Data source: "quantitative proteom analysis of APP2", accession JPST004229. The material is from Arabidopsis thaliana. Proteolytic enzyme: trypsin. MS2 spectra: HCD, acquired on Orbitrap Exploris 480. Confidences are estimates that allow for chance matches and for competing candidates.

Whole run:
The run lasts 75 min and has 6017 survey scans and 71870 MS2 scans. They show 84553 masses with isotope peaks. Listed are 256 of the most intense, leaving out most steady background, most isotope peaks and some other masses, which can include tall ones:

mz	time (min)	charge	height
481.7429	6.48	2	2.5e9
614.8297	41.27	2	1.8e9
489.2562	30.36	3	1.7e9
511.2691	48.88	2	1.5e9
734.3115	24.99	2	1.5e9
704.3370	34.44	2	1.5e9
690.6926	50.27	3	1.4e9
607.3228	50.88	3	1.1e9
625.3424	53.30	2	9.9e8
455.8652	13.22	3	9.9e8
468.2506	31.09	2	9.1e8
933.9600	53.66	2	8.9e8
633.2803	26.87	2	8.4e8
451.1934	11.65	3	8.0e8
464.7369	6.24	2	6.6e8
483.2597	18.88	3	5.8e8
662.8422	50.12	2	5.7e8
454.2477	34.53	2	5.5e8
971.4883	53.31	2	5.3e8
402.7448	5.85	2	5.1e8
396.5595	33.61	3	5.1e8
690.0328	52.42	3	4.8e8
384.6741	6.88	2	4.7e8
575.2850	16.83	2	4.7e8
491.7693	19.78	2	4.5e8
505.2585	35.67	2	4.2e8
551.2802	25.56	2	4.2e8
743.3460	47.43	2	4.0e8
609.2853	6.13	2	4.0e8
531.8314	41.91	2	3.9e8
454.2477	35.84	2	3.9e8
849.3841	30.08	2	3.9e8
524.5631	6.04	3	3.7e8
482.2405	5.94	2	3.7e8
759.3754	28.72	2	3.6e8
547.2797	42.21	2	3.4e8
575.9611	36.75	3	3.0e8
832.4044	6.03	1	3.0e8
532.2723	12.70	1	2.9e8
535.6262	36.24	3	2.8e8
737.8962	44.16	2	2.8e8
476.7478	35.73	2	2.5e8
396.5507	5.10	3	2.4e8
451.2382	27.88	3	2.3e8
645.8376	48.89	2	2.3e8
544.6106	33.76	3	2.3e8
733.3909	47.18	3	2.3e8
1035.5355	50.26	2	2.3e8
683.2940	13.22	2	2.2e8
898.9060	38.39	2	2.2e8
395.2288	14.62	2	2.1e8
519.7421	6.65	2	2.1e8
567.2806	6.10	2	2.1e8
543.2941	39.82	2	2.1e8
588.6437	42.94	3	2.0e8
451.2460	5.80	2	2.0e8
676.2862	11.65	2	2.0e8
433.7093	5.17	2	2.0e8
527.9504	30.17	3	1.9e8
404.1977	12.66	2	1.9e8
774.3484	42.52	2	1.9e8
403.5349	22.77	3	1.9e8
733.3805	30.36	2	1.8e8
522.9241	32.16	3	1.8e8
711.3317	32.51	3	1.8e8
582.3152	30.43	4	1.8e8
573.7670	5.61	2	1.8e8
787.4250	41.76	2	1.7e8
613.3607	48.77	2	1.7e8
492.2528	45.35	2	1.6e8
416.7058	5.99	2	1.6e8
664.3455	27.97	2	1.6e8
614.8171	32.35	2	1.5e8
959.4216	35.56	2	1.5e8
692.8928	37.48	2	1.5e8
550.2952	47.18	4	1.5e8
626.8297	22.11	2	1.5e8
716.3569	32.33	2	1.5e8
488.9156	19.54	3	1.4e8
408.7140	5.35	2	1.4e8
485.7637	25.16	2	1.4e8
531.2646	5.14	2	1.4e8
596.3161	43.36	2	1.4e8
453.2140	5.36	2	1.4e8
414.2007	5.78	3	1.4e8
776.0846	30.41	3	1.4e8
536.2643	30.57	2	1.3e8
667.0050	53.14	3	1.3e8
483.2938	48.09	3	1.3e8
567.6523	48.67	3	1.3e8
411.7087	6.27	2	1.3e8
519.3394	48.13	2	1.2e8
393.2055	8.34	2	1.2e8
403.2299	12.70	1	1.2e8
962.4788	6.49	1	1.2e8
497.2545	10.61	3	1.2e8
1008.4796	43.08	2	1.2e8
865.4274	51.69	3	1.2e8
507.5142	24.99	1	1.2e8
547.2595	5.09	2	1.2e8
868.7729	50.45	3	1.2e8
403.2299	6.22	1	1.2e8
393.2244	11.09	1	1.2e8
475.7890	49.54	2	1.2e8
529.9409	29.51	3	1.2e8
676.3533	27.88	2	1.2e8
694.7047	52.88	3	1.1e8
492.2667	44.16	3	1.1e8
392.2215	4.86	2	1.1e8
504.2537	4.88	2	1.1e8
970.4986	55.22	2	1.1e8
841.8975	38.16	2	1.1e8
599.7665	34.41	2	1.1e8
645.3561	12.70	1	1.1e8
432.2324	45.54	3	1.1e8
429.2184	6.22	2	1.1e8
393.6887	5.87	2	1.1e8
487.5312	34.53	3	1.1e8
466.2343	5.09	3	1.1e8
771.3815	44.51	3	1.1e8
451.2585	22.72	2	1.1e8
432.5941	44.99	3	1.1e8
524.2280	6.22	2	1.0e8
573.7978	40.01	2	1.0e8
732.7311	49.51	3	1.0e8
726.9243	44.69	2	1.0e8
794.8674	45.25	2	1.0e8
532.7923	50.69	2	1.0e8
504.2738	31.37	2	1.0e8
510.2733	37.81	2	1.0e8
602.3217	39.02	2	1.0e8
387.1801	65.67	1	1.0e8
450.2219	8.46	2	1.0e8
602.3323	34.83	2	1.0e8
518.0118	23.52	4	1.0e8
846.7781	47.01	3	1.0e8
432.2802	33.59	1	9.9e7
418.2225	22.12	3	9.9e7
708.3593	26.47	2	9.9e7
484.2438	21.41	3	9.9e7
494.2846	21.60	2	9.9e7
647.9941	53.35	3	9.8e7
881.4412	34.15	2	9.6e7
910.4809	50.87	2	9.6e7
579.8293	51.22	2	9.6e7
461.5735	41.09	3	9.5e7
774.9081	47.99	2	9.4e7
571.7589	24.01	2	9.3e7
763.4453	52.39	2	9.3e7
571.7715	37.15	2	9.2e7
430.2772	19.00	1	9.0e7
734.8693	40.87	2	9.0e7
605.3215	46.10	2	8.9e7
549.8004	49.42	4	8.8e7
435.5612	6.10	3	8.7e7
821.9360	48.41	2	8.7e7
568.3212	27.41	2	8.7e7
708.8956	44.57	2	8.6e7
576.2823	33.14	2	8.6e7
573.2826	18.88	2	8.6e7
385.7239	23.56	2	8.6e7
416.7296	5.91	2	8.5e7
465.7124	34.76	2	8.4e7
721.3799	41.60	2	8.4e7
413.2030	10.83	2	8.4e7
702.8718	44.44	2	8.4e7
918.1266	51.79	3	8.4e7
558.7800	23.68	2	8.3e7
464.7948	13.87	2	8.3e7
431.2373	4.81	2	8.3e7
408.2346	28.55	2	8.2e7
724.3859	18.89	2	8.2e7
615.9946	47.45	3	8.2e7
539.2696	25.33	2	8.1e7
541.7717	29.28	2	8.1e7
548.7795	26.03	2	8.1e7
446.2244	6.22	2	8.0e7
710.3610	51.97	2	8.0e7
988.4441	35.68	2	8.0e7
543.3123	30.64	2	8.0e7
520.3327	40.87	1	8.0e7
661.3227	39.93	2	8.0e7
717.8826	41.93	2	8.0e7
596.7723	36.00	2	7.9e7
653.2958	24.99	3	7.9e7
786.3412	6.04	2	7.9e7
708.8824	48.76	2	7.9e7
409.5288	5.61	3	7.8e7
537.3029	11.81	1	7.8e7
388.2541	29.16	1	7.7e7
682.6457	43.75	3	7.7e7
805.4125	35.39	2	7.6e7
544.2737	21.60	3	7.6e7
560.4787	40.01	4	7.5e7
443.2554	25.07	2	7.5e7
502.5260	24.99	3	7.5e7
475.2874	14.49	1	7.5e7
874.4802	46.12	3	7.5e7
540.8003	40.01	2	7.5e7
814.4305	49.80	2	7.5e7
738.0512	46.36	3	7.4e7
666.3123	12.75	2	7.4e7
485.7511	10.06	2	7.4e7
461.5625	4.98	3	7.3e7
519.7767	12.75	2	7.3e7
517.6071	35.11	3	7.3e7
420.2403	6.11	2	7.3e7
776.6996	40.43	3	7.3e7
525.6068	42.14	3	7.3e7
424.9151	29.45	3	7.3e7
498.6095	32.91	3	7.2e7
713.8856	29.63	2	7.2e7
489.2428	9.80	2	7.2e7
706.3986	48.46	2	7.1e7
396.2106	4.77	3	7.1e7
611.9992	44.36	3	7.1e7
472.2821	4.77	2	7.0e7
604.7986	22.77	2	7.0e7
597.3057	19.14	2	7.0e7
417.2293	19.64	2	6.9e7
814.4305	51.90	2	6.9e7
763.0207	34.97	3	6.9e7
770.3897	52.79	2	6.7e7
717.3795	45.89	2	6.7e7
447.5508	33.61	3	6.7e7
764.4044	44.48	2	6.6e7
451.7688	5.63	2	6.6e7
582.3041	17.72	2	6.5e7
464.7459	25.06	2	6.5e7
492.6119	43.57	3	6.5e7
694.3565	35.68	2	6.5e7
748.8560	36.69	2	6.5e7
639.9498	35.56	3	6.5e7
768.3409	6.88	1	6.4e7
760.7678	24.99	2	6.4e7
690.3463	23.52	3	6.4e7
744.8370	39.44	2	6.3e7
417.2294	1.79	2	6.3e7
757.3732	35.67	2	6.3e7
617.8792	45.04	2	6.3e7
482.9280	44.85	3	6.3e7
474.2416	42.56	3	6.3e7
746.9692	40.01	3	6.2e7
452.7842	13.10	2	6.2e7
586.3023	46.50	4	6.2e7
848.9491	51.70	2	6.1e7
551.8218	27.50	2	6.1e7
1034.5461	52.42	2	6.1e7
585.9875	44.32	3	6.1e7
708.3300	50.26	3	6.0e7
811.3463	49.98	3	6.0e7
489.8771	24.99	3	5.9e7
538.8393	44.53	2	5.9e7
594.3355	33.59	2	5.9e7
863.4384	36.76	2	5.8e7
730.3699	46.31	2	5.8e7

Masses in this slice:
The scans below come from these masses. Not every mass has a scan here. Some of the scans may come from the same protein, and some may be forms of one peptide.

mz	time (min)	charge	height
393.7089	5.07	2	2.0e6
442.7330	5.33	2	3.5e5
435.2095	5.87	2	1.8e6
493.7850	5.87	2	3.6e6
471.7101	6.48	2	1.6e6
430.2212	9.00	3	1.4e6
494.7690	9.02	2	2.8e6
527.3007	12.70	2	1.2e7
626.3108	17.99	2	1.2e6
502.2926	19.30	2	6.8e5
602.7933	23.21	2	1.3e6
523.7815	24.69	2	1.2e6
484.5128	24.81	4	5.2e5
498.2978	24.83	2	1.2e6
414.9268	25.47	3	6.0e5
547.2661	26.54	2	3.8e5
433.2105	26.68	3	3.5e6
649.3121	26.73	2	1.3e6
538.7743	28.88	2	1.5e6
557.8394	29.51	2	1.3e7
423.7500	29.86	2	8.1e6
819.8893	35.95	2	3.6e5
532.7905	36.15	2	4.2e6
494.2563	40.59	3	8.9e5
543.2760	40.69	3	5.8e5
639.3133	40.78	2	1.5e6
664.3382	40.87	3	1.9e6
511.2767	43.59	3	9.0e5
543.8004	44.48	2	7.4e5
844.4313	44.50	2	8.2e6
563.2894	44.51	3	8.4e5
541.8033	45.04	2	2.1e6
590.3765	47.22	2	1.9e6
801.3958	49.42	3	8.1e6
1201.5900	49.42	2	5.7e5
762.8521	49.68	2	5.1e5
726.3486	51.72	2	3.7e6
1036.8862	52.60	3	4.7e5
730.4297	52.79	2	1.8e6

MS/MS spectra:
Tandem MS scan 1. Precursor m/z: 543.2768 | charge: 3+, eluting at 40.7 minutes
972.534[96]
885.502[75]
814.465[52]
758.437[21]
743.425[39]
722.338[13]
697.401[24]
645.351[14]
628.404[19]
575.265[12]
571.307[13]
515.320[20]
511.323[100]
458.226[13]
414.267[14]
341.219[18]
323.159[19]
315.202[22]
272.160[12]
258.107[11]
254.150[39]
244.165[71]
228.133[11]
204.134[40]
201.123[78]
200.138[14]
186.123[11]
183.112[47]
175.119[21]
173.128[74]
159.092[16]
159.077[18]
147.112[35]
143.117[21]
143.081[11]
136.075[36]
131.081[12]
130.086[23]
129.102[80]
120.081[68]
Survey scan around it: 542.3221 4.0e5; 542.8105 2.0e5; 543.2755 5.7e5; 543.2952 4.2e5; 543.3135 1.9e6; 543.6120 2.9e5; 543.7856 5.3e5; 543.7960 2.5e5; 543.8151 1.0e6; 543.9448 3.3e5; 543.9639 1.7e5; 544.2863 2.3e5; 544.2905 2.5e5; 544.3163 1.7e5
Peak labels:
147.112 → y1
722.338 → y6
200.138 → b2
129.102 → y1-H2O
130.086 → y1-NH3
183.112 → b2-NH3
120.081 → imm F
Peptide call: KAFQGFQVDEALM[Oxidation]K
Chance of being right: 0.60
From: Ornithine transcarbamylase, chloroplastic (OTC, O50039), if the peptide is right

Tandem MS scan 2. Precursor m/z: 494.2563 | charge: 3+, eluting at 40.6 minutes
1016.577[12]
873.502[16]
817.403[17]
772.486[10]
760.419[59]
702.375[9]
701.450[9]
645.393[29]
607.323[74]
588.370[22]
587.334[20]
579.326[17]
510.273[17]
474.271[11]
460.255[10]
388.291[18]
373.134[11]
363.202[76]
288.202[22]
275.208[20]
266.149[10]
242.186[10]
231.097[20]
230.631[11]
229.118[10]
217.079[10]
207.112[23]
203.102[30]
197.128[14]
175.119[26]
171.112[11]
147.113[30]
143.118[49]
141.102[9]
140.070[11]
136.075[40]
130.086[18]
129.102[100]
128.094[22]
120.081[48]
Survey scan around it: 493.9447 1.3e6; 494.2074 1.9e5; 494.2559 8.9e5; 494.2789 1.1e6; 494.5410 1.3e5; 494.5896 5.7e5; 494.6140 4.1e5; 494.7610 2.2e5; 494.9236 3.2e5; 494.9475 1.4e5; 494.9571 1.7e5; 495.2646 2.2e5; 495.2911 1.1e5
Peak labels:
147.113 → y1
275.208 → y2
388.291 → y3
588.370 → y5
701.450 → y6
772.486 → y7
1016.577 → y9
231.097 → b2
129.102 → y1-H2O
130.086 → y1-NH3
203.102 → a2
136.075 → imm Y
Peptide call: TEAYDEAIEALKK
Chance of being right: 0.99
From: Beta carbonic anhydrase 1, chloroplastic (BCA1, P27140)

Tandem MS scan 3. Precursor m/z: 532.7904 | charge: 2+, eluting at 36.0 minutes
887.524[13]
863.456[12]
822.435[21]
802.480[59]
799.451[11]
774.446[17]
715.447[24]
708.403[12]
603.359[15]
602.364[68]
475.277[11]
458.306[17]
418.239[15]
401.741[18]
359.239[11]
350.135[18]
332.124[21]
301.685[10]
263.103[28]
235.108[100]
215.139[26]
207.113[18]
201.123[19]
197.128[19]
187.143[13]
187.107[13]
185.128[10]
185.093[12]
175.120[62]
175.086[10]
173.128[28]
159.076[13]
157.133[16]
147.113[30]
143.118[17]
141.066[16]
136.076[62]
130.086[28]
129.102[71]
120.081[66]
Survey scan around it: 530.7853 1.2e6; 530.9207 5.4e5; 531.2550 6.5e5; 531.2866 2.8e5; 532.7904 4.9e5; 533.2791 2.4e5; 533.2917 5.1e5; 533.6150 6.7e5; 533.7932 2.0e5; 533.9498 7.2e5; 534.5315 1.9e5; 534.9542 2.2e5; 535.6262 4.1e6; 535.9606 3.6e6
Peak labels:
175.120 → y1
418.239 → y3
602.364 → y5
301.685 → y5++
715.447 → y6
802.480 → y7
401.741 → y7++
475.277 → y8++
263.103 → b2
350.135 → b3
332.124 → b3-H2O
235.108 → a2
157.133 → int. LA-CO
173.128 → int. SL-CO
185.128 → int. LA
201.123 → int. SL
120.081 → imm F
Peptide call: DFSLALKDR
Chance of being right: 0.99
From: Oxygen-evolving enhancer protein 3-2, chloroplastic (PSBQ2, Q41932)

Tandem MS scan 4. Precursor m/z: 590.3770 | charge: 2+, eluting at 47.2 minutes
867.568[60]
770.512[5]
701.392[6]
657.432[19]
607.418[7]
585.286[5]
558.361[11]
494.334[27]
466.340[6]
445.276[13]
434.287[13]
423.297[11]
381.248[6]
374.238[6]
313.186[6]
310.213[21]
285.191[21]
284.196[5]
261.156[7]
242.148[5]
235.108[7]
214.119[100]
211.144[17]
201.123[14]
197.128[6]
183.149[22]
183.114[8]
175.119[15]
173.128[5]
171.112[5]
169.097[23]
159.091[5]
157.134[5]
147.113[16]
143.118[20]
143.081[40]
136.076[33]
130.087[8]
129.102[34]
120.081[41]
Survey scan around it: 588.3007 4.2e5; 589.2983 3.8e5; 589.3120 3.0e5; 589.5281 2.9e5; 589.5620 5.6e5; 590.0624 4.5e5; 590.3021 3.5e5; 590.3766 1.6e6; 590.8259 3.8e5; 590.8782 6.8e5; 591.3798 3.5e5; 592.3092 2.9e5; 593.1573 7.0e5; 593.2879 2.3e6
Peak labels:
147.113 → y1
261.156 → y2
374.238 → y3
445.276 → y4
558.361 → y5
657.432 → y6
770.512 → y7
867.568 → y8
434.287 → y8++
143.081 → b2
214.119 → b3
313.186 → b4
129.102 → y1-H2O
130.087 → y1-NH3
285.191 → a4
143.118 → int. AV-CO
171.112 → int. AV
183.149 → int. PI-CO
197.128 → int. VP
211.144 → int. PI
242.148 → int. AAV
284.196 → int. VIA
310.213 → int. VPI
381.248 → int. AVPI
423.297 → int. PIVI
494.334 → int. PIVIA
607.418 → int. PIVIAI
Peptide call: AAAVPIVIAINK
Chance of being right: 0.99
From: Translation initiation factor IF-2, chloroplastic (At1g17220, Q9SHI1)

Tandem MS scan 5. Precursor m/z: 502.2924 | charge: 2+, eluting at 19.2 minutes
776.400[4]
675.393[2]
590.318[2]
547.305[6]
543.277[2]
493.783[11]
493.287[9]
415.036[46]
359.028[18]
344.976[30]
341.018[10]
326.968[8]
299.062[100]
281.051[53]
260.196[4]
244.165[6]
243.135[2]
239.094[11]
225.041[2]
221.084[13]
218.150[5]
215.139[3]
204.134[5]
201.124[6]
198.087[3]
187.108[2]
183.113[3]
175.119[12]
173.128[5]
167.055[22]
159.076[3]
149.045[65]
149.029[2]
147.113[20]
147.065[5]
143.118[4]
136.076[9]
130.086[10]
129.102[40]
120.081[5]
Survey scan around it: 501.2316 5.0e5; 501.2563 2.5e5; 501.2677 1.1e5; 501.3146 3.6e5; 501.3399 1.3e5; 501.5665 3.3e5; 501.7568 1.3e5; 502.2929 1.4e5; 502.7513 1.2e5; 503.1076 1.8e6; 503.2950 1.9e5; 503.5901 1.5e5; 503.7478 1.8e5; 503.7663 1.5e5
Peak labels:
147.113 → y1
218.150 → y2
547.305 → y5
675.393 → y6
129.102 → y1-H2O
130.086 → y1-NH3
201.124 → y2-NH3
198.087 → b2-H2O
493.287 → precursor-H2O++
493.783 → precursor-NH3++
Peptide call: QSLKDLTAK
Chance of being right: 0.90
From: Oxygen-evolving enhancer protein 3-2, chloroplastic (PSBQ2, Q41932)

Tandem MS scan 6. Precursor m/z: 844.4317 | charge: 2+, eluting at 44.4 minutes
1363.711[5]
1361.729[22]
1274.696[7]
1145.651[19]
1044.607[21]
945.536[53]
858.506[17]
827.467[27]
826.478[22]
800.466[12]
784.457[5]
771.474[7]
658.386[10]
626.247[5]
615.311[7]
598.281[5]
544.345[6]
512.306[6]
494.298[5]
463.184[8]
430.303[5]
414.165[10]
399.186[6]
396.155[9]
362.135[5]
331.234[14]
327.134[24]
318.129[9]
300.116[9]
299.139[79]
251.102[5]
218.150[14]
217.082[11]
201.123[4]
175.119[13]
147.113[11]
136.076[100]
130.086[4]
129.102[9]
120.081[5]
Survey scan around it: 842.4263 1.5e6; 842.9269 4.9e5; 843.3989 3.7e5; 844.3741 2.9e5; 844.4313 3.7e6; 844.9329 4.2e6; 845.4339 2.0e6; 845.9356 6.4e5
Peak labels:
147.113 → y1
218.150 → y2
331.234 → y3
430.303 → y4
544.345 → y5
658.386 → y6
771.474 → y7
858.506 → y8
945.536 → y9
1044.607 → y10
1145.651 → y11
1274.696 → y12
1361.729 → y13
327.134 → b2
414.165 → b3
129.102 → y1-H2O
130.086 → y1-NH3
201.123 → y2-NH3
396.155 → b3-H2O
626.247 → b5-H2O
299.139 → a2
217.082 → int. SE
251.102 → int. YS
300.116 → int. SET-H2O
318.129 → int. SET
136.076 → imm Y
Peptide call: YYSETVSSLNNVLAK
Chance of being right: 0.99
From: Oxygen-evolving enhancer protein 3-2, chloroplastic (PSBQ2, Q41932)

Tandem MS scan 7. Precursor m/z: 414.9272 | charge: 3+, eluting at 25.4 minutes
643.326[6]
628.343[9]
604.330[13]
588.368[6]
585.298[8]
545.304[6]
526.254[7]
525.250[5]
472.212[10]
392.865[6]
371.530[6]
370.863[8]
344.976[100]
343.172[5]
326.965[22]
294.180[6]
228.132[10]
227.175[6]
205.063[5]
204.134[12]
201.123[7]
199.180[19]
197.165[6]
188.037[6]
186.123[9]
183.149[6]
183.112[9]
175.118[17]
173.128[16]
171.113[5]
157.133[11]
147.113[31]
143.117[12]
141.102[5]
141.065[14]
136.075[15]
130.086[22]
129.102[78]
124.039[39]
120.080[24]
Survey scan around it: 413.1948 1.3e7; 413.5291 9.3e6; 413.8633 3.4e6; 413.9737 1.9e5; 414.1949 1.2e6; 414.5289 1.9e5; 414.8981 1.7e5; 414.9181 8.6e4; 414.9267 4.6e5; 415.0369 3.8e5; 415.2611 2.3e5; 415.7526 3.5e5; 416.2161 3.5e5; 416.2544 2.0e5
Peak labels:
147.113 → y1
129.102 → y1-H2O
130.086 → y1-NH3
Peptide call: KLLIEKEELK
Chance of being right: 0.60
From: Beta carbonic anhydrase 1, chloroplastic (BCA1, P27140), if the peptide is right

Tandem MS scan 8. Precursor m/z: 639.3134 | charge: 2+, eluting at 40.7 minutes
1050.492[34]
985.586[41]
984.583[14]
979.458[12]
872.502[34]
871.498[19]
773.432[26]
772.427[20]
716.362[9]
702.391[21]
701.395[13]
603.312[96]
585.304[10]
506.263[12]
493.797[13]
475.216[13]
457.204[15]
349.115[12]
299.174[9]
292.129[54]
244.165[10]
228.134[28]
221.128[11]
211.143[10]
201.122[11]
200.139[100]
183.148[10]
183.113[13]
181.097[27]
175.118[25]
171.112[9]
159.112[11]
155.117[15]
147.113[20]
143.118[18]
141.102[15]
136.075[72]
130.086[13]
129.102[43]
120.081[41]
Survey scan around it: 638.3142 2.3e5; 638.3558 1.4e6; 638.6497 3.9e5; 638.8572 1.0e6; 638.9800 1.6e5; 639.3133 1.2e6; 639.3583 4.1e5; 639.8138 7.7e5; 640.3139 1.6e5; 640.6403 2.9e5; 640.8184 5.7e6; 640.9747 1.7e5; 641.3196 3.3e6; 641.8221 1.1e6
Peak labels:
147.113 → y1
506.263 → y4
603.312 → y5
702.391 → y6
979.458 → y8
1050.492 → y9
228.134 → b2
299.174 → b3
129.102 → y1-H2O
130.086 → y1-NH3
585.304 → y5-H2O
200.139 → a2
349.115 → int. ANM[Dioxidation]
120.081 → imm F
Peptide call: NIANM[Dioxidation]VPPFDK
Chance of being right: 0.90
From: Beta carbonic anhydrase 1, chloroplastic (BCA1, P27140) (or a close relative)

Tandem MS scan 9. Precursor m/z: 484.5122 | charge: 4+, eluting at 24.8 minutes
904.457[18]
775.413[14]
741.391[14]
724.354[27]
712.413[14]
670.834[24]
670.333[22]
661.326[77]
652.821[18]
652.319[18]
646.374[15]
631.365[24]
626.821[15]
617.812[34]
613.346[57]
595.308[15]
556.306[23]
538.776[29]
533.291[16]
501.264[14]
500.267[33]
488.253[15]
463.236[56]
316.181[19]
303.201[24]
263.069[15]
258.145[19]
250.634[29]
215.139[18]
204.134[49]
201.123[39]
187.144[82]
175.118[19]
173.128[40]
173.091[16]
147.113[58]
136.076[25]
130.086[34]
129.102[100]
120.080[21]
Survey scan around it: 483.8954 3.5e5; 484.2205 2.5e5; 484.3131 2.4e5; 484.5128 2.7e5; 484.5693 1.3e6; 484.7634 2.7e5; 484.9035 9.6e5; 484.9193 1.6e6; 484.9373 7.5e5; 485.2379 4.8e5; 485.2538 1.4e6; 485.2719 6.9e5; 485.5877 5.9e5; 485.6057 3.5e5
Peak labels:
147.113 → y1
538.776 → b11++
595.308 → b12++
129.102 → y1-H2O
130.086 → y1-NH3
501.264 → y4-NH3
Peptide call: VHNASLSAQPALVENEKK
Chance of being right: 0.60
From: 26S proteasome non-ATPase regulatory subunit 13 homolog B (RPN9B, Q8GYA6), if the peptide is right
Likely interfering peptide: RPVM[Oxidation]IVQGPPGTGK (3+, m/z 484.94): y2 204.134, b4 500.267, y6 556.306, b5 613.346, b6 712.413, y8 741.391

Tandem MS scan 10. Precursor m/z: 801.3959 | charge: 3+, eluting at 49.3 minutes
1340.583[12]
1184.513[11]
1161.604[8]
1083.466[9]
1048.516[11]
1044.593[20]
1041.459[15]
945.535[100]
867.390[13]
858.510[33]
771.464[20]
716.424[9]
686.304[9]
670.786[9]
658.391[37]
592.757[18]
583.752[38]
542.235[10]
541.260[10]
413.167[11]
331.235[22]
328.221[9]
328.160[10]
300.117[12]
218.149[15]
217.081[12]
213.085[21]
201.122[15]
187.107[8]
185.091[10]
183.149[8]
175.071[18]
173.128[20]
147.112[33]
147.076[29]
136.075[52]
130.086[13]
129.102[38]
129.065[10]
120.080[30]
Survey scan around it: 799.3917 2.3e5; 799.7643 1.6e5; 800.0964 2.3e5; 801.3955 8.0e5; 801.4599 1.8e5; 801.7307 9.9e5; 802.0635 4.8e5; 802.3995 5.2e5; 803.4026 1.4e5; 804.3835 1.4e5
Compared with scan 6, the neutral mass is about 714.32 Da heavier. Recurring here: that scan's y1, y2, y3, y6, y7, y8, y9 and y10. Moved by the same mass: scan 6's b2 to 1041.459 (b9 here).
Peak labels:
147.112 → y1
218.149 → y2
331.235 → y3
658.391 → y6
771.464 → y7
858.510 → y8
945.535 → y9
1044.593 → y10
175.071 → b2
1041.459 → b9
129.102 → y1-H2O
130.086 → y1-NH3
201.122 → y2-NH3
1340.583 → b12-H2O
670.786 → b12-H2O++
147.076 → a2
185.091 → int. SP
187.107 → int. VS
213.085 → int. PD
217.081 → int. SE
300.117 → int. SPD
328.160 → int. NNV
413.167 → int. PDAE
541.260 → int. PDAEK
136.075 → imm Y
Peptide call: SSPDAEKYYSETVSSLNNVLAK
Chance of being right: 0.90
From: Oxygen-evolving enhancer protein 3-2, chloroplastic (PSBQ2, Q41932)

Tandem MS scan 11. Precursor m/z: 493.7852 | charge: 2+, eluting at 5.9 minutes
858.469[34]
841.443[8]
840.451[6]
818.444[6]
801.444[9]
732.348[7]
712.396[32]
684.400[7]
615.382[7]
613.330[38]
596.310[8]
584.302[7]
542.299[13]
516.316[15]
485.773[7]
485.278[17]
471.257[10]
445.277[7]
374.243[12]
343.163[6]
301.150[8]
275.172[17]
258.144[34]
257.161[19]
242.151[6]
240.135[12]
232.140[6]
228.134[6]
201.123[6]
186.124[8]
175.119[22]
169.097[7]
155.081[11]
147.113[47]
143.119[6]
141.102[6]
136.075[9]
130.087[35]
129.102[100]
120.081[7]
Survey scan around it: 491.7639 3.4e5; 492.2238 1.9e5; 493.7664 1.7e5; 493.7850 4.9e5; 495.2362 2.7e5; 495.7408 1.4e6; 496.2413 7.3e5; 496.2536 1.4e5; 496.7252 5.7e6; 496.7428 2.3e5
Peak labels:
147.113 → y1
275.172 → y2
374.243 → y3
445.277 → y4
516.316 → y5
615.382 → y6
801.444 → y8
858.469 → y9
186.124 → b2
301.150 → b3
471.257 → b5
542.299 → b6
613.330 → b7
712.396 → b8
840.451 → b9
129.102 → y1-H2O
130.087 → y1-NH3
257.161 → y2-H2O
258.144 → y2-NH3
841.443 → y9-NH3
169.097 → b2-NH3
596.310 → b7-NH3
684.400 → a8
485.278 → precursor-NH3++
228.134 → int. VQ
242.151 → int. AVA
343.163 → int. GDAV
Peptide call: KGDAVAAVQK
Chance of being right: 0.99
From: Translation initiation factor IF-2, chloroplastic (At1g17220, Q9SHI1)

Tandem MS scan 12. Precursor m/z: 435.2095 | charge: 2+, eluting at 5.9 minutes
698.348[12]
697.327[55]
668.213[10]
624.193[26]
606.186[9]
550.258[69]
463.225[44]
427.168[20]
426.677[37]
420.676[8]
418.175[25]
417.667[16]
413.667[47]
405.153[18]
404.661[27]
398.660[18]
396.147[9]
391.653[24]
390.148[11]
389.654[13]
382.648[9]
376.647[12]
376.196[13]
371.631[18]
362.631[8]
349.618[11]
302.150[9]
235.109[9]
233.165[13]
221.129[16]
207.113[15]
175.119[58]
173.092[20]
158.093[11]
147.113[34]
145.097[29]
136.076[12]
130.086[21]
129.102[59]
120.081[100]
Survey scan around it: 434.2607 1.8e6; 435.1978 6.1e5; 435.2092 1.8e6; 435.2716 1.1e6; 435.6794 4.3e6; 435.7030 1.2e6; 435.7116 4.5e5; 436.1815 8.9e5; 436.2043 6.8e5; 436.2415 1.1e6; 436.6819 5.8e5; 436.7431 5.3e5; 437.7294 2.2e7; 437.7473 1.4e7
Peak labels:
175.119 → y1
376.196 → y4
463.225 → y5
550.258 → y6
697.327 → y7
173.092 → b2
158.093 → y1-NH3
302.150 → b3-H2O
145.097 → a2
207.113 → int. FS-CO
235.109 → int. FS
120.081 → imm F
Peptide call: ATFSSGSGR
Chance of being right: 0.99
From: Translation initiation factor IF-2, chloroplastic (At1g17220, Q9SHI1)

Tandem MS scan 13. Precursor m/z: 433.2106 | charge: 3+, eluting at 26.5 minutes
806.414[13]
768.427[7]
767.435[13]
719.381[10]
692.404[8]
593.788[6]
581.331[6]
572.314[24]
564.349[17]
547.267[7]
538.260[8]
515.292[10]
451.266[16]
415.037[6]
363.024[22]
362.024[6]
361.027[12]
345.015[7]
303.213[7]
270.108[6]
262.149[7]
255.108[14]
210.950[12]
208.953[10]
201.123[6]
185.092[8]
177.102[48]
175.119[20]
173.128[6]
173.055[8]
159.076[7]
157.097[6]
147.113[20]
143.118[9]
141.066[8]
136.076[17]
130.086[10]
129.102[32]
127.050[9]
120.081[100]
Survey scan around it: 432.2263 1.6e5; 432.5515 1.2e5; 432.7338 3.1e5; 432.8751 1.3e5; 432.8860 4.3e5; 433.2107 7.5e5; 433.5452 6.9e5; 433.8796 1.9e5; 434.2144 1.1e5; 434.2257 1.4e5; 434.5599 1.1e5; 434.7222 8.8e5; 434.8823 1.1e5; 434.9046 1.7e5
Peak labels:
147.113 → y1
303.213 → y2
515.292 → y4
572.314 → y5
719.381 → y6
806.414 → y7
547.267 → y10++
129.102 → y1-H2O
130.086 → y1-NH3
538.260 → y10-H2O++
177.102 → a2
141.066 → int. GT-H2O
159.076 → int. GT
270.108 → int. GPD
120.081 → imm F
Peptide call: GFGTESFGPDRK
Chance of being right: 0.99
From: Pyruvate dehydrogenase E1 component subunit alpha-1, mitochondrial (E1 ALPHA, P52901)

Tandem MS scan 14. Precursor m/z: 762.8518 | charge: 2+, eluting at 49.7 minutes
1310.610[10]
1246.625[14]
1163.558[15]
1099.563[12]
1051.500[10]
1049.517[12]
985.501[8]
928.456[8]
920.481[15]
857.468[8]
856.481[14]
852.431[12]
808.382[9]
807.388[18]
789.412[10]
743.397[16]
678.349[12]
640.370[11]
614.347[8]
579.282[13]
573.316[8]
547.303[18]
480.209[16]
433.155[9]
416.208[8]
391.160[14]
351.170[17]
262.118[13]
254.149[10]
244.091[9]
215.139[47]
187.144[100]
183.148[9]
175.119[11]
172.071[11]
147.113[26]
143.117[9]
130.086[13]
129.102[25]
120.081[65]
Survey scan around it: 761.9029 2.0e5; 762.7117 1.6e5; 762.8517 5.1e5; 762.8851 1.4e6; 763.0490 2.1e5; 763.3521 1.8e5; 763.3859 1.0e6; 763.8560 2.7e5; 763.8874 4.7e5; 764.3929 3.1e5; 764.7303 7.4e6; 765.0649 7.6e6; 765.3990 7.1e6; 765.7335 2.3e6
Peak labels:
147.113 → y1
789.412 → y6
1051.500 → y8
172.071 → b2
129.102 → y1-H2O
130.086 → y1-NH3
120.081 → imm F
Peptide call: GNNSTDFIEDWVK
Chance of being right: 0.75
From: Beta carbonic anhydrase 1, chloroplastic (BCA1, P27140) (or a close relative), if the peptide is right

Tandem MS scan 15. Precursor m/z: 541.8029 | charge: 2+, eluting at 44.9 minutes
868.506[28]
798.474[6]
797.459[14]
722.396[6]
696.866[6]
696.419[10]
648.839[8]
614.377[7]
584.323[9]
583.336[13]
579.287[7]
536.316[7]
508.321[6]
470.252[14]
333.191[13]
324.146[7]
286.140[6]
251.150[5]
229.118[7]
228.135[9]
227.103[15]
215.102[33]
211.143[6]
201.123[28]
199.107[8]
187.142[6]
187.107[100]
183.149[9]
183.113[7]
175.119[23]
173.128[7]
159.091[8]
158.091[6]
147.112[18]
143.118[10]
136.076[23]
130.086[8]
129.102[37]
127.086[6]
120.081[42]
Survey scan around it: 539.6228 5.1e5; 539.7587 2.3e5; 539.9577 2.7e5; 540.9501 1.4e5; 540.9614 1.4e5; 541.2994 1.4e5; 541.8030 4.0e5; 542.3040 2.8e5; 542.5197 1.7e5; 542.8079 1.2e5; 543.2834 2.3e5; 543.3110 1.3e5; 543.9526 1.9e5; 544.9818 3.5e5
Peak labels:
147.112 → y1
333.191 → y2
470.252 → y3
583.336 → y4
696.419 → y5
797.459 → y6
868.506 → y7
215.102 → b2
286.140 → b3
129.102 → y1-H2O
130.086 → y1-NH3
187.107 → a2
251.150 → int. LH
324.146 → int. HW
159.091 → imm W
Peptide call: DVATILHWK
Chance of being right: 0.99
From: Beta carbonic anhydrase 1, chloroplastic (BCA1, P27140)

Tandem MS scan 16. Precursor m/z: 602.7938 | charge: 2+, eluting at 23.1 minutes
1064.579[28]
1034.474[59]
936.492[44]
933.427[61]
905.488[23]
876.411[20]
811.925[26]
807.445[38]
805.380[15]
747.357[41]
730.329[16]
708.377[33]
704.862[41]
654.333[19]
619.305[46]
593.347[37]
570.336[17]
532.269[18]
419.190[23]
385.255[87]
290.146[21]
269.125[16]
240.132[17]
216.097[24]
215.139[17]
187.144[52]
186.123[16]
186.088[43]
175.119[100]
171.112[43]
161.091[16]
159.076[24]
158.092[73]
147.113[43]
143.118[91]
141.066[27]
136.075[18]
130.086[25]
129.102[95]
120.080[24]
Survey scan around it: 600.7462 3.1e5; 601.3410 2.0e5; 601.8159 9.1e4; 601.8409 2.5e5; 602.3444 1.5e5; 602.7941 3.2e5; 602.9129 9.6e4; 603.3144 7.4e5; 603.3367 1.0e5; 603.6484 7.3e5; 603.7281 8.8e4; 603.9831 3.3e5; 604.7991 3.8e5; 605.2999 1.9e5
Peak labels:
175.119 → y1
290.146 → y2
419.190 → y3
532.269 → y4
619.305 → y5
747.357 → y6
876.411 → y7
933.427 → y8
1034.474 → y9
171.112 → b2
158.092 → y1-NH3
730.329 → y6-NH3
143.118 → a2
141.066 → int. TG-H2O
159.076 → int. TG
187.144 → int. IT-CO
215.139 → int. IT
216.097 → int. QS
Peptide call: GITGEQSLEDR
Chance of being right: 0.99
From: Monothiol glutaredoxin-S17 (GRXS17, Q9ZPH2)
Likely interfering peptide: NATLTNEKEVDAHPIR (3+, m/z 603.31): b2 186.088, y3 385.255, y5 593.347, y6 708.377, y7 807.445, y8 936.492, y9 1064.579

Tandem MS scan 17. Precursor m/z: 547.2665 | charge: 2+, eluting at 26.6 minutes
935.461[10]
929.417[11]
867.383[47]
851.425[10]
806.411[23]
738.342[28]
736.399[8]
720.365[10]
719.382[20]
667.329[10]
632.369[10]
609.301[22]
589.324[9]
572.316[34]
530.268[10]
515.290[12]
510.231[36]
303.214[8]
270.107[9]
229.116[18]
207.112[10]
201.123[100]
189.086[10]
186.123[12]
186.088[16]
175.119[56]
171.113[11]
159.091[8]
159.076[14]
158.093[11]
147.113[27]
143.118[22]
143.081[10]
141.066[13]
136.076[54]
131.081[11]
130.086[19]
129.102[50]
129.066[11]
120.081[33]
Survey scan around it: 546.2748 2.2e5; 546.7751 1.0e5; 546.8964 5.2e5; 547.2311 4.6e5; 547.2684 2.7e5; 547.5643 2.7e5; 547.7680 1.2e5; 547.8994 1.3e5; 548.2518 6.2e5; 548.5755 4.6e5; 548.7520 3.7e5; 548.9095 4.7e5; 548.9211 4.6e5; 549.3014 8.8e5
Against scan 13, the neutral mass is about 204.09 Da lighter. Recurring here: scan 13's y1, y2, y4, y5, y6 and y7.
Peak labels:
147.113 → y1
303.214 → y2
515.290 → y4
572.316 → y5
719.382 → y6
806.411 → y7
935.461 → y8
159.076 → b2
129.102 → y1-H2O
130.086 → y1-NH3
141.066 → b2-H2O
270.107 → b3-H2O
929.417 → b9-H2O
131.081 → a2
120.081 → imm F
Peptide call: GTESFGPDRK
Chance of being right: 0.99
From: Pyruvate dehydrogenase E1 component subunit alpha-1, mitochondrial (E1 ALPHA, P52901)

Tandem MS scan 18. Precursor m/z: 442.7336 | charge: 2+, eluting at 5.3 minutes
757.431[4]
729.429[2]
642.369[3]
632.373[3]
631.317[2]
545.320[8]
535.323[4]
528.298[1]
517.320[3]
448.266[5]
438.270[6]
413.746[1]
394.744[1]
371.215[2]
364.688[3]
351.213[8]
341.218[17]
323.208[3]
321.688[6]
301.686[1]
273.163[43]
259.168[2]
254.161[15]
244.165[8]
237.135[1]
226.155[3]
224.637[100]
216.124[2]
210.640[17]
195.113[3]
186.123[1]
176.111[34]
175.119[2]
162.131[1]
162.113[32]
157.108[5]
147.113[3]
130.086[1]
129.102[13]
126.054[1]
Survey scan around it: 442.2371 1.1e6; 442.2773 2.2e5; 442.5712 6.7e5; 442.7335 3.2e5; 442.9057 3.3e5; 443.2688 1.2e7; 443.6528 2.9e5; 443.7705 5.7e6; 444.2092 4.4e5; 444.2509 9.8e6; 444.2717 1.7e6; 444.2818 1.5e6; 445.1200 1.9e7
Peak labels: -
Peptide call: no confident match
Seems to contain ions of: RPPPPPPK (2+, m/z 443.27): y1 147.113, y2 244.165, b2 254.161, y3 341.218, b3 351.213, y4 438.270, b4 448.266, y5 535.323, b5 545.320, y6 632.373, b6 642.369, y7 729.429

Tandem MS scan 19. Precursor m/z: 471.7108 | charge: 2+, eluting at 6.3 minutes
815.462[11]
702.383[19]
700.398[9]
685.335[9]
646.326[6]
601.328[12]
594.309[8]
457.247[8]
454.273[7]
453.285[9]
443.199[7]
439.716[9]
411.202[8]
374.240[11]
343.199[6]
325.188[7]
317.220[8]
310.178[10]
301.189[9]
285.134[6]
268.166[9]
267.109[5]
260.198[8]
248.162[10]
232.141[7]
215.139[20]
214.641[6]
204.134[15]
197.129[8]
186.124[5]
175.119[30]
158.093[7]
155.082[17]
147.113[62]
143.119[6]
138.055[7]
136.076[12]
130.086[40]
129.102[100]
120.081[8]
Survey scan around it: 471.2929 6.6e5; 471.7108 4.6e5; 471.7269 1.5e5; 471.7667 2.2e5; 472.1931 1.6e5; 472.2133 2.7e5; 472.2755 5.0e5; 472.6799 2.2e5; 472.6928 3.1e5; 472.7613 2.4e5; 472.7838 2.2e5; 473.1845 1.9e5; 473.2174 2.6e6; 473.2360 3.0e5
Peak labels:
147.113 → y1
310.178 → y2
457.247 → y3
594.309 → y4
443.199 → y7++
129.102 → y1-H2O
130.086 → y1-NH3
411.202 → y7-CH4SO++
439.716 → precursor-CH4SO++
120.081 → imm F
136.076 → imm Y
Peptide call: GGSM[Oxidation]HFYK
Chance of being right: 0.99
From: Pyruvate dehydrogenase E1 component subunit alpha-1, mitochondrial (E1 ALPHA, P52901) (or a close relative)

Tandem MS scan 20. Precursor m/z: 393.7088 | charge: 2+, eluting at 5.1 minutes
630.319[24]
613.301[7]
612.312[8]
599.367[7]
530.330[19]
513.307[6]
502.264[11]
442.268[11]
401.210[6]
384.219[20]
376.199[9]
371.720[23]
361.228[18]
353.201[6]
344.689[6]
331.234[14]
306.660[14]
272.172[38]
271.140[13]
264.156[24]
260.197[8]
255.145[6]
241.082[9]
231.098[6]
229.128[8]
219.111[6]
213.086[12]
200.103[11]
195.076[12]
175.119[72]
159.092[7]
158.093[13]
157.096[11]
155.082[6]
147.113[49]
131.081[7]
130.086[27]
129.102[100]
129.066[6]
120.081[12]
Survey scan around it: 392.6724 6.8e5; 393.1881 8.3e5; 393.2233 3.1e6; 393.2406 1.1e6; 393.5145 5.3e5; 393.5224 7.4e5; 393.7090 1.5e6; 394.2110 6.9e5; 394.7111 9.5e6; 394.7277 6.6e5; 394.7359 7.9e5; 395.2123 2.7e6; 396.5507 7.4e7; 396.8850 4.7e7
Peak labels:
175.119 → y1
272.172 → y2
401.210 → y3
502.264 → y4
630.319 → y5
157.096 → b2
158.093 → y1-NH3
255.145 → y2-NH3
612.312 → y5-H2O
613.301 → y5-NH3
306.660 → y5-H2O++
129.102 → a2
213.086 → int. TE-H2O
231.098 → int. TE
Peptide call: GVQTEPR
Chance of being right: 0.98
From: Translation initiation factor IF-2, chloroplastic (At1g17220, Q9SHI1)

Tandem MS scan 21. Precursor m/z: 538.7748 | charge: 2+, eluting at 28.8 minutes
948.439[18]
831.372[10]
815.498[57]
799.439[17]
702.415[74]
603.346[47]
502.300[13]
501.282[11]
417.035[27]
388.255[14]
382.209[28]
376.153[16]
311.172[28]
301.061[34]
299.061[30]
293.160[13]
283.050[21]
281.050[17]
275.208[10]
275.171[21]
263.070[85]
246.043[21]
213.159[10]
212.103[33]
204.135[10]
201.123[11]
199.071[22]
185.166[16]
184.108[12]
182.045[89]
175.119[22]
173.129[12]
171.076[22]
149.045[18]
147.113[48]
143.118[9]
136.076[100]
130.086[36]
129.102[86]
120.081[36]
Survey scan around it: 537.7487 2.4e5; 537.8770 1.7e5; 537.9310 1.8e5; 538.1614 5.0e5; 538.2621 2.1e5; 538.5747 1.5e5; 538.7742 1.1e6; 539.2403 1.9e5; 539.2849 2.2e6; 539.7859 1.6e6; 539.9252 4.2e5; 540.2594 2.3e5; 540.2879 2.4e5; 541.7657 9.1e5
Peak labels:
147.113 → y1
948.439 → y8
831.372 → b7
129.102 → y1-H2O
130.086 → y1-NH3
120.081 → imm F
136.076 → imm Y
Peptide call: KGGYYDFVK
Chance of being right: 0.70
Lower-ranked matches: KAMDDAGLQK (confidence 0.10)
From: Beta carbonic anhydrase 1, chloroplastic (BCA1, P27140), if the peptide is right

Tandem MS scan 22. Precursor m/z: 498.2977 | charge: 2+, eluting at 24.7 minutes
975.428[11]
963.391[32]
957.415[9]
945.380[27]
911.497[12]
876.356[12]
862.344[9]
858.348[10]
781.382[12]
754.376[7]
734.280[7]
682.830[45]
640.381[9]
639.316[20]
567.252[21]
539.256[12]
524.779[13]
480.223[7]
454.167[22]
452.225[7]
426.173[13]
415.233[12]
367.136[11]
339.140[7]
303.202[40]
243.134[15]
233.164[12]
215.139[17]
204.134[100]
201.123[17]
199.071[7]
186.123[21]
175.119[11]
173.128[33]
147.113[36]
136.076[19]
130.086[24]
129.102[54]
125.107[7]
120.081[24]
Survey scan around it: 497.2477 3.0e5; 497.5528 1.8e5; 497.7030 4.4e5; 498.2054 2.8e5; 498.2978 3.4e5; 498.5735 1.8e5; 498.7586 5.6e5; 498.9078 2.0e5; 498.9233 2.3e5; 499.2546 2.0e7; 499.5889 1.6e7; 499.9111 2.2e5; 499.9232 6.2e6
Peak labels:
147.113 → y1
415.233 → y4
640.381 → y6
243.134 → b2
129.102 → y1-H2O
130.086 → y1-NH3
215.139 → a2
Peptide call: LEIPKPGNK
Chance of being right: 0.90
From: Translation initiation factor IF-2, chloroplastic (At1g17220, Q9SHI1)

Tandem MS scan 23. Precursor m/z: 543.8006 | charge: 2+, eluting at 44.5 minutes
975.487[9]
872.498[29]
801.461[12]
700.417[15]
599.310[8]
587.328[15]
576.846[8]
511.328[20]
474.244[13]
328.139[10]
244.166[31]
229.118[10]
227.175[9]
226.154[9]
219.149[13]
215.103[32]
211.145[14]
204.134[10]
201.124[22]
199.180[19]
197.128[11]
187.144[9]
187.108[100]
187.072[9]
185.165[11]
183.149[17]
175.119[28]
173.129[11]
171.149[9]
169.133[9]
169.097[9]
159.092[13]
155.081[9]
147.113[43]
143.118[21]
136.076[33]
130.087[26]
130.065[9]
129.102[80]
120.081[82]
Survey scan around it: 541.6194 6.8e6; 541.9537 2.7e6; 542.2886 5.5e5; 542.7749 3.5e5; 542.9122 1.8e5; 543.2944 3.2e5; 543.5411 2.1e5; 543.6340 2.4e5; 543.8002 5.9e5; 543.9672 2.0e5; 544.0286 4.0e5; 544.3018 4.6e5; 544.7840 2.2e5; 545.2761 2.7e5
Relative to scan 15, the neutral mass is about 4.00 Da heavier. The peaks in common include scan 15's b2 and y1. Moved by the same mass: scan 15's y3 to 474.244, y4 to 587.328, y5 to 700.417, y6 to 801.461, y7 to 872.498.
Peak labels:
147.113 → y1
474.244 → y3
587.328 → y4
700.417 → y5
801.461 → y6
872.498 → y7
215.103 → b2
129.102 → y1-H2O
130.087 → y1-NH3
187.108 → a2
159.092 → imm W
Peptide call: DVATILHW[Trp->Kynurenin]K
Chance of being right: 0.90
From: Beta carbonic anhydrase 1, chloroplastic (BCA1, P27140)

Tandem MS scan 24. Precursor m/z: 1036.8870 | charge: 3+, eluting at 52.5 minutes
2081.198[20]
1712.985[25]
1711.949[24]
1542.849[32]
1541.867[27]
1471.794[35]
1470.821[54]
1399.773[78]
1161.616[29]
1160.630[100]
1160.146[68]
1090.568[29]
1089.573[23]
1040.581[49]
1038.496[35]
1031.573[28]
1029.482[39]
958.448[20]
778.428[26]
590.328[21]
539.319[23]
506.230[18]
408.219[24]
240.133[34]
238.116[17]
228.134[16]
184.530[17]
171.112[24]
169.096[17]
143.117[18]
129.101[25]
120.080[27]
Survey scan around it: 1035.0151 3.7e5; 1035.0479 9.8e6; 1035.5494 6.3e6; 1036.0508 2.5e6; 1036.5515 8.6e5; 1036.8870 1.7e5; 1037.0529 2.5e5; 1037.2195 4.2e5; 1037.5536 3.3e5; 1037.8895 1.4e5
Peak labels:
1031.573 → y9
1399.773 → y13
1470.821 → y14
1541.867 → y15
1711.949 → y17
1040.581 → y21++
1160.146 → y24++
171.112 → b2
228.134 → b3
958.448 → b11
1029.482 → b12
129.101 → y1-H2O
143.117 → a2
169.096 → int. PA
240.133 → int. PAA
539.319 → int. PASLGL
Peptide call: VAGSSTSAEPAAPASLGLAAGPTILETVKENAK
Chance of being right: 0.90
From: Monothiol glutaredoxin-S17 (GRXS17, Q9ZPH2)

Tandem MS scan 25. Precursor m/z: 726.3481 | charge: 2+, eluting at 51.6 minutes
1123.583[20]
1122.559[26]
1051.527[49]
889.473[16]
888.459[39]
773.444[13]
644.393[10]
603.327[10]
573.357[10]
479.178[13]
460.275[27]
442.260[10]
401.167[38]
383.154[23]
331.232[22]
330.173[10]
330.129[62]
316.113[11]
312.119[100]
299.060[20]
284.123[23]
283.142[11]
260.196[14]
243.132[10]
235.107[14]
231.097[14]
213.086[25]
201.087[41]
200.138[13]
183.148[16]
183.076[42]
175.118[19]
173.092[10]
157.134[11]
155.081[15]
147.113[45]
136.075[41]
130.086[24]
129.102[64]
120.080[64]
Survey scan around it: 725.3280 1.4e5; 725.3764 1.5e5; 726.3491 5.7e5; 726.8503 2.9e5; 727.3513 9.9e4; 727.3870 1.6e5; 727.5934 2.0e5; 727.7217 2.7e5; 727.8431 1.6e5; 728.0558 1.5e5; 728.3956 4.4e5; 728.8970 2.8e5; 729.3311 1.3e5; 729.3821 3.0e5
Peak labels:
147.113 → y1
260.196 → y2
331.232 → y3
460.275 → y4
573.357 → y5
644.393 → y6
773.444 → y7
888.459 → y8
1051.527 → y9
1122.559 → y10
201.087 → b2
330.129 → b3
401.167 → b4
129.102 → y1-H2O
130.086 → y1-NH3
442.260 → y4-H2O
183.076 → b2-H2O
312.119 → b3-H2O
383.154 → b4-H2O
173.092 → a2
213.086 → int. TE-H2O
231.097 → int. TE
235.107 → int. AY
243.132 → int. IE
316.113 → int. DEA
479.178 → int. EAYD
136.075 → imm Y
Peptide call: [Acetyl]-GTEAYDEAIEALK
Chance of being right: 0.99
From: Beta carbonic anhydrase 1, chloroplastic (BCA1, P27140)

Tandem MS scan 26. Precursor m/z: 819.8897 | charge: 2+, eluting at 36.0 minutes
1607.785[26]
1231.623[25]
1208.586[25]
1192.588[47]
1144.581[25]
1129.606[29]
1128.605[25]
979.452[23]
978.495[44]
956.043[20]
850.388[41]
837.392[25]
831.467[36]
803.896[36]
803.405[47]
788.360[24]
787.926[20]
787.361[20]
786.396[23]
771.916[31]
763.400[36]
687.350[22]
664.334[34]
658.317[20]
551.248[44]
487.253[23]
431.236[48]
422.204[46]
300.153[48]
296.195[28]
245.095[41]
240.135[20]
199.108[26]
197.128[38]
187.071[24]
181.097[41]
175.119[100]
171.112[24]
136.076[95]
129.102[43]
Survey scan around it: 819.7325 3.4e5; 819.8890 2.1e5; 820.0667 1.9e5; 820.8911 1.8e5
Peak labels:
422.204 → y3
551.248 → y4
664.334 → y5
763.400 → y6
1192.588 → y11
187.071 → b2
300.153 → b3
129.102 → y1-H2O
487.253 → y8-H2O++
Peptide call: GELM[Oxidation]GGSDIVLEM[Oxidation]QK
Chance of being right: 0.99
From: Monothiol glutaredoxin-S17 (GRXS17, Q9ZPH2)

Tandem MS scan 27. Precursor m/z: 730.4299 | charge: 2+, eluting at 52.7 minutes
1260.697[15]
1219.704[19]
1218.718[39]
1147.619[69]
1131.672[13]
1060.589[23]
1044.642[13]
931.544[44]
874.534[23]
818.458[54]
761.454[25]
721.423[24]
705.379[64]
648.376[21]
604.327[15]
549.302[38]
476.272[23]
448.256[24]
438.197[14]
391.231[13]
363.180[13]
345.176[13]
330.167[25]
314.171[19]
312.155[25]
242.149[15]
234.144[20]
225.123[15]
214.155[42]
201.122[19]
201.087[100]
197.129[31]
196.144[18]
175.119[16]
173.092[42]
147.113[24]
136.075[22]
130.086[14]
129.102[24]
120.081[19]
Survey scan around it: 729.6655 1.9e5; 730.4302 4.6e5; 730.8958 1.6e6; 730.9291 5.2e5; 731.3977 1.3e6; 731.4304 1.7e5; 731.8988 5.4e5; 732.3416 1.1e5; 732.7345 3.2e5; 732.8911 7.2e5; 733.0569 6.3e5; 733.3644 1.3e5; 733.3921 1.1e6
Peak labels:
147.113 → y1
391.231 → y3
448.256 → y4
549.302 → y5
648.376 → y6
761.454 → y7
874.534 → y8
1044.642 → y10
1131.672 → y11
1218.718 → y12
242.149 → b2
129.102 → y1-H2O
130.086 → y1-NH3
225.123 → b2-NH3
312.155 → b3-NH3
214.155 → a2
721.423 → precursor-H2O++
345.176 → int. LSSG
120.081 → imm F
Peptide call: QLSSGLLLVTGPFK
Chance of being right: 0.98
From: Large ribosomal subunit protein eL6z (RPL6A, Q9FZ76)
Likely interfering peptide: AEISELITQLESK (2+, m/z 730.90): b2 201.087, y2 234.144, b3 314.171, y4 476.272, y5 604.327, y6 705.379, y7 818.458, y8 931.544, y9 1060.589, y10 1147.619, y11 1260.697

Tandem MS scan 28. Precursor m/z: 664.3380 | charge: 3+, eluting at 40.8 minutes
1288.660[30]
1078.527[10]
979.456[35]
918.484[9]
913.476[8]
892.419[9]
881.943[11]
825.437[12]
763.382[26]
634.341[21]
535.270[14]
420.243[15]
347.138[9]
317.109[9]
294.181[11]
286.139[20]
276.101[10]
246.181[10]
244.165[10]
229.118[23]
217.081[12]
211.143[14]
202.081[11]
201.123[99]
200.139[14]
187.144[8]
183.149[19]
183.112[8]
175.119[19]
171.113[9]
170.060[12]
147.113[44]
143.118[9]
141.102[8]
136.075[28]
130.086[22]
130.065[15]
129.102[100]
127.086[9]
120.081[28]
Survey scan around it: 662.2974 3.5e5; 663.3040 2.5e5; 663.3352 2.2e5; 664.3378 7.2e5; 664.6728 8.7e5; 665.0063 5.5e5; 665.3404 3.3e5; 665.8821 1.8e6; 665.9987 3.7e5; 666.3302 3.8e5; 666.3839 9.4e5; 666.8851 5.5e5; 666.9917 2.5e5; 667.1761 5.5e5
Peak labels:
147.113 → y1
246.181 → y2
420.243 → y4
535.270 → y5
634.341 → y6
763.382 → y7
892.419 → y8
979.456 → y9
1078.527 → y10
1288.660 → y12
881.943 → y17++
229.118 → b2
286.139 → b3
913.476 → b9
129.102 → y1-H2O
130.086 → y1-NH3
201.123 → a2
143.118 → int. LG-CO
171.113 → int. LG
183.149 → int. PL-CO
200.139 → int. AK
211.143 → int. PL
217.081 → int. SE
276.101 → int. GM[Oxidation]A
347.138 → int. GM[Oxidation]AA
Peptide call: DLGM[Oxidation]AAKPLVSEEVDSSVK
Chance of being right: 0.99
From: Translation initiation factor IF-2, chloroplastic (At1g17220, Q9SHI1)

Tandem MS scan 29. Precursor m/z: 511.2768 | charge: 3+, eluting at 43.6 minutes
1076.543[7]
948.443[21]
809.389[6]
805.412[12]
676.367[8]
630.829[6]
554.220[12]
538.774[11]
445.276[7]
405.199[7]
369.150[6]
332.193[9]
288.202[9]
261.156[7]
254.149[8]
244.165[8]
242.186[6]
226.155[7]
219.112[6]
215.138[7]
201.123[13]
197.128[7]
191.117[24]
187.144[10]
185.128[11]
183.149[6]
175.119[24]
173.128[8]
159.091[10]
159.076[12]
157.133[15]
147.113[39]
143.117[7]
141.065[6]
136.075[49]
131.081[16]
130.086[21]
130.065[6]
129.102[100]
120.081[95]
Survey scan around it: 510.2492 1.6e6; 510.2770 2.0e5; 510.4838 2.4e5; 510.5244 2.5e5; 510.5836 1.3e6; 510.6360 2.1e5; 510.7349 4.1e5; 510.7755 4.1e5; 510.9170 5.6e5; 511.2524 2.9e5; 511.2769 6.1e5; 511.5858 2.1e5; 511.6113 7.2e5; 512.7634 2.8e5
Peak labels:
147.113 → y1
197.128 → y3++
948.443 → y8
1076.543 → y9
538.774 → y9++
630.829 → y11++
159.076 → b2
129.102 → y1-H2O
130.086 → y1-NH3
141.065 → b2-H2O
254.149 → b3-H2O
131.081 → a2
244.165 → a3
157.133 → int. LA-CO
185.128 → int. LA
187.144 → int. TL-CO
215.138 → int. TL
242.186 → int. LK
120.081 → imm F
136.075 → imm Y
Peptide call: GTLALKGGYYDFVK
Chance of being right: 0.90
From: Beta carbonic anhydrase 1, chloroplastic (BCA1, P27140)

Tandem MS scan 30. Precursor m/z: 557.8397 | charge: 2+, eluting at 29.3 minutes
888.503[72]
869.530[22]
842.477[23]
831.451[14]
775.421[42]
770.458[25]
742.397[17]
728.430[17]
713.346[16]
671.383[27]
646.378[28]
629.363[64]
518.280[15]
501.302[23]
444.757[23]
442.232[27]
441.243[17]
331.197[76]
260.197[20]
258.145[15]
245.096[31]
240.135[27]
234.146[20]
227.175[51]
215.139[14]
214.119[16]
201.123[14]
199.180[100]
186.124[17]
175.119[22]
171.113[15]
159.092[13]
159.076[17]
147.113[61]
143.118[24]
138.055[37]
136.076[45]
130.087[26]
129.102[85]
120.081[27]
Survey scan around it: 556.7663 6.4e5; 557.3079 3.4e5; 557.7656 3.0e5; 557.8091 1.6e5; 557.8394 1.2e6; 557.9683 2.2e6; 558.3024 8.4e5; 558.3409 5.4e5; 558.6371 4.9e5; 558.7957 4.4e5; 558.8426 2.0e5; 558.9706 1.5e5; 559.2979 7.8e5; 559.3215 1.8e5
Peak labels:
147.113 → y1
260.197 → y2
518.280 → y4
646.378 → y5
775.421 → y6
888.503 → y7
444.757 → y7++
501.302 → y8++
227.175 → b2
129.102 → y1-H2O
130.087 → y1-NH3
199.180 → a2
Peptide call: LLIEKEELK
Chance of being right: 0.99
From: Beta carbonic anhydrase 1, chloroplastic (BCA1, P27140)

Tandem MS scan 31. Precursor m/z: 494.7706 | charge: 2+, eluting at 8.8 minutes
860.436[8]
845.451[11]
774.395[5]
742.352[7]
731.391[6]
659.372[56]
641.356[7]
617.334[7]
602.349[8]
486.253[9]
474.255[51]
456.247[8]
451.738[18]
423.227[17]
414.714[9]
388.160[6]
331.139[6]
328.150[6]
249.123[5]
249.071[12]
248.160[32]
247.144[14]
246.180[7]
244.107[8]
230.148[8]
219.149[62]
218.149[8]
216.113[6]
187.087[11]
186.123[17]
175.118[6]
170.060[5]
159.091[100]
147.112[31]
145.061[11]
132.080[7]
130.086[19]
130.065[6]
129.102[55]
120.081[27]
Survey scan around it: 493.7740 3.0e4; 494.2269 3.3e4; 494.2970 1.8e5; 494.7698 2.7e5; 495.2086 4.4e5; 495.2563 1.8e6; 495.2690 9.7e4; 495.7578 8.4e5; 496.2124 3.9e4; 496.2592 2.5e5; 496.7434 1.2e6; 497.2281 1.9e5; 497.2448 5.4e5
Peak labels:
147.112 → y1
218.149 → y2
731.391 → y7
860.436 → y8
129.102 → y1-H2O
130.086 → y1-NH3
230.148 → a2
486.253 → precursor-NH3++
Peptide call: KEVDDAIAK
Chance of being right: 0.90
From: Pyruvate dehydrogenase E1 component subunit alpha-1, mitochondrial (E1 ALPHA, P52901)

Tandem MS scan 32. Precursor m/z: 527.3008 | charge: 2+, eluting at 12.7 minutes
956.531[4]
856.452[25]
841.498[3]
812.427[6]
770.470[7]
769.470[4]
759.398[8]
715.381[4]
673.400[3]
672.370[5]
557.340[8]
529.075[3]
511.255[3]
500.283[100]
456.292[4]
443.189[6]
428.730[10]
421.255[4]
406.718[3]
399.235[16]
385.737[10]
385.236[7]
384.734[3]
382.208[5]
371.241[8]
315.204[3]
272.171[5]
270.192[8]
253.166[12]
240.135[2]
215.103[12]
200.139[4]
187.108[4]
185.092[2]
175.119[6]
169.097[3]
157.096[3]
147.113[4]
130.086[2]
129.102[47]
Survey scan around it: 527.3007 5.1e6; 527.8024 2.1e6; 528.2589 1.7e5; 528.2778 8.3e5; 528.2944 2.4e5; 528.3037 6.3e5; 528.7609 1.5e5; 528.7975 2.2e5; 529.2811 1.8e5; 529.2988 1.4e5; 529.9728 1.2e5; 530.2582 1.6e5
Peak labels:
147.113 → y1
315.204 → y3
384.734 → y7++
215.103 → b2
129.102 → y1-H2O
130.086 → y1-NH3
187.108 → a2
Peptide call: VDAPVEKPAK
Chance of being right: 0.60
From: Large ribosomal subunit protein eL6z (RPL6A, Q9FZ76), if the peptide is right
Likely interfering peptide: AKPSDTPALR (2+, m/z 528.30): y1 175.119, b2 200.139, y4 456.292, y5 557.340, y6 672.370, y7 759.398, y8 856.452

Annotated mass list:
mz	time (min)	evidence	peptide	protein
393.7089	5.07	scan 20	GVQTEPR	At1g17220
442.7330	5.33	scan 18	not assigned	-
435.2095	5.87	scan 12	ATFSSGSGR	At1g17220
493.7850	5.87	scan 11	KGDAVAAVQK	At1g17220
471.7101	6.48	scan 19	GGSM[Oxidation]HFYK	E1 ALPHA (or a close relative)
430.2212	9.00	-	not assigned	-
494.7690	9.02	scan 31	KEVDDAIAK	E1 ALPHA
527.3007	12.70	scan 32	VDAPVEKPAK (uncertain)	RPL6A, if the peptide is right
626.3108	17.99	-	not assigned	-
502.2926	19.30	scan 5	QSLKDLTAK	PSBQ2
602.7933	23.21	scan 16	GITGEQSLEDR	GRXS17
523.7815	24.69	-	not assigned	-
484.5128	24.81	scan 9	VHNASLSAQPALVENEKK (uncertain)	RPN9B, if the peptide is right
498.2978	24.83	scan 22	LEIPKPGNK	At1g17220
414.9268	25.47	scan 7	KLLIEKEELK (uncertain)	BCA1, if the peptide is right
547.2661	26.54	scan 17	GTESFGPDRK	E1 ALPHA
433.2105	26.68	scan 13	GFGTESFGPDRK	E1 ALPHA
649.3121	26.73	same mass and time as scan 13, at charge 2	GFGTESFGPDRK	E1 ALPHA
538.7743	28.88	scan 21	KGGYYDFVK (uncertain)	BCA1, if the peptide is right
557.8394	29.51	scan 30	LLIEKEELK	BCA1
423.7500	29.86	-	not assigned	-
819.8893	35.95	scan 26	GELM[Oxidation]GGSDIVLEM[Oxidation]QK	GRXS17
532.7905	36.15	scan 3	DFSLALKDR	PSBQ2
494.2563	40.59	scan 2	TEAYDEAIEALKK	BCA1
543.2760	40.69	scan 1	KAFQGFQVDEALM[Oxidation]K (uncertain)	OTC, if the peptide is right
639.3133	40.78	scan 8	NIANM[Dioxidation]VPPFDK	BCA1 (or a close relative)
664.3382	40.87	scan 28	DLGM[Oxidation]AAKPLVSEEVDSSVK	At1g17220
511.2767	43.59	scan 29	GTLALKGGYYDFVK	BCA1
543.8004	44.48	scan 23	DVATILHW[Trp->Kynurenin]K	BCA1
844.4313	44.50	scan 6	YYSETVSSLNNVLAK	PSBQ2
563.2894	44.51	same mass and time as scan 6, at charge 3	YYSETVSSLNNVLAK	PSBQ2
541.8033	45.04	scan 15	DVATILHWK	BCA1
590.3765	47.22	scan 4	AAAVPIVIAINK	At1g17220
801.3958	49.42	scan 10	SSPDAEKYYSETVSSLNNVLAK	PSBQ2
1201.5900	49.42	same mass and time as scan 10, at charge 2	SSPDAEKYYSETVSSLNNVLAK	PSBQ2
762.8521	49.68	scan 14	GNNSTDFIEDWVK (uncertain)	BCA1 (or a close relative), if the peptide is right
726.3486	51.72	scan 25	[Acetyl]-GTEAYDEAIEALK	BCA1
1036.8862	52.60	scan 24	VAGSSTSAEPAAPASLGLAAGPTILETVKENAK	GRXS17
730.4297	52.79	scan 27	QLSSGLLLVTGPFK	RPL6A

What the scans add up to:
- Scans 2, 8, 15, 23, 25, 29 and 30: 6 peptides of Beta carbonic anhydrase 1, chloroplastic (BCA1, P27140). These scans cover residues 79-101, 190-200, 305-318 and 338-346 of its 347 residues. 1 of the peptides could also come from a close relative. Scans 7, 14 and 21 may belong here too.
- Scans 3, 5, 6 and 10: 4 peptides of Oxygen-evolving enhancer protein 3-2, chloroplastic (PSBQ2, Q41932). These scans cover residues 110-118, 183-191 and 207-228 of its 230 residues.
- Scans 4, 11, 12, 20, 22 and 28: 6 peptides of Translation initiation factor IF-2, chloroplastic (At1g17220, Q9SHI1). These scans cover residues 161-169, 212-221, 233-239, 291-309, 602-613 and 924-932 of its 1026 residues.
- Scans 13, 17, 19 and 31: 4 peptides of Pyruvate dehydrogenase E1 component subunit alpha-1, mitochondrial (E1 ALPHA, P52901). These scans cover residues 148-155, 343-351 and 371-382 of its 389 residues. 1 of the peptides could also come from a close relative.
- Scans 16, 24 and 26: 3 peptides of Monothiol glutaredoxin-S17 (GRXS17, Q9ZPH2). These scans cover residues 105-137, 357-371 and 383-393 of its 488 residues.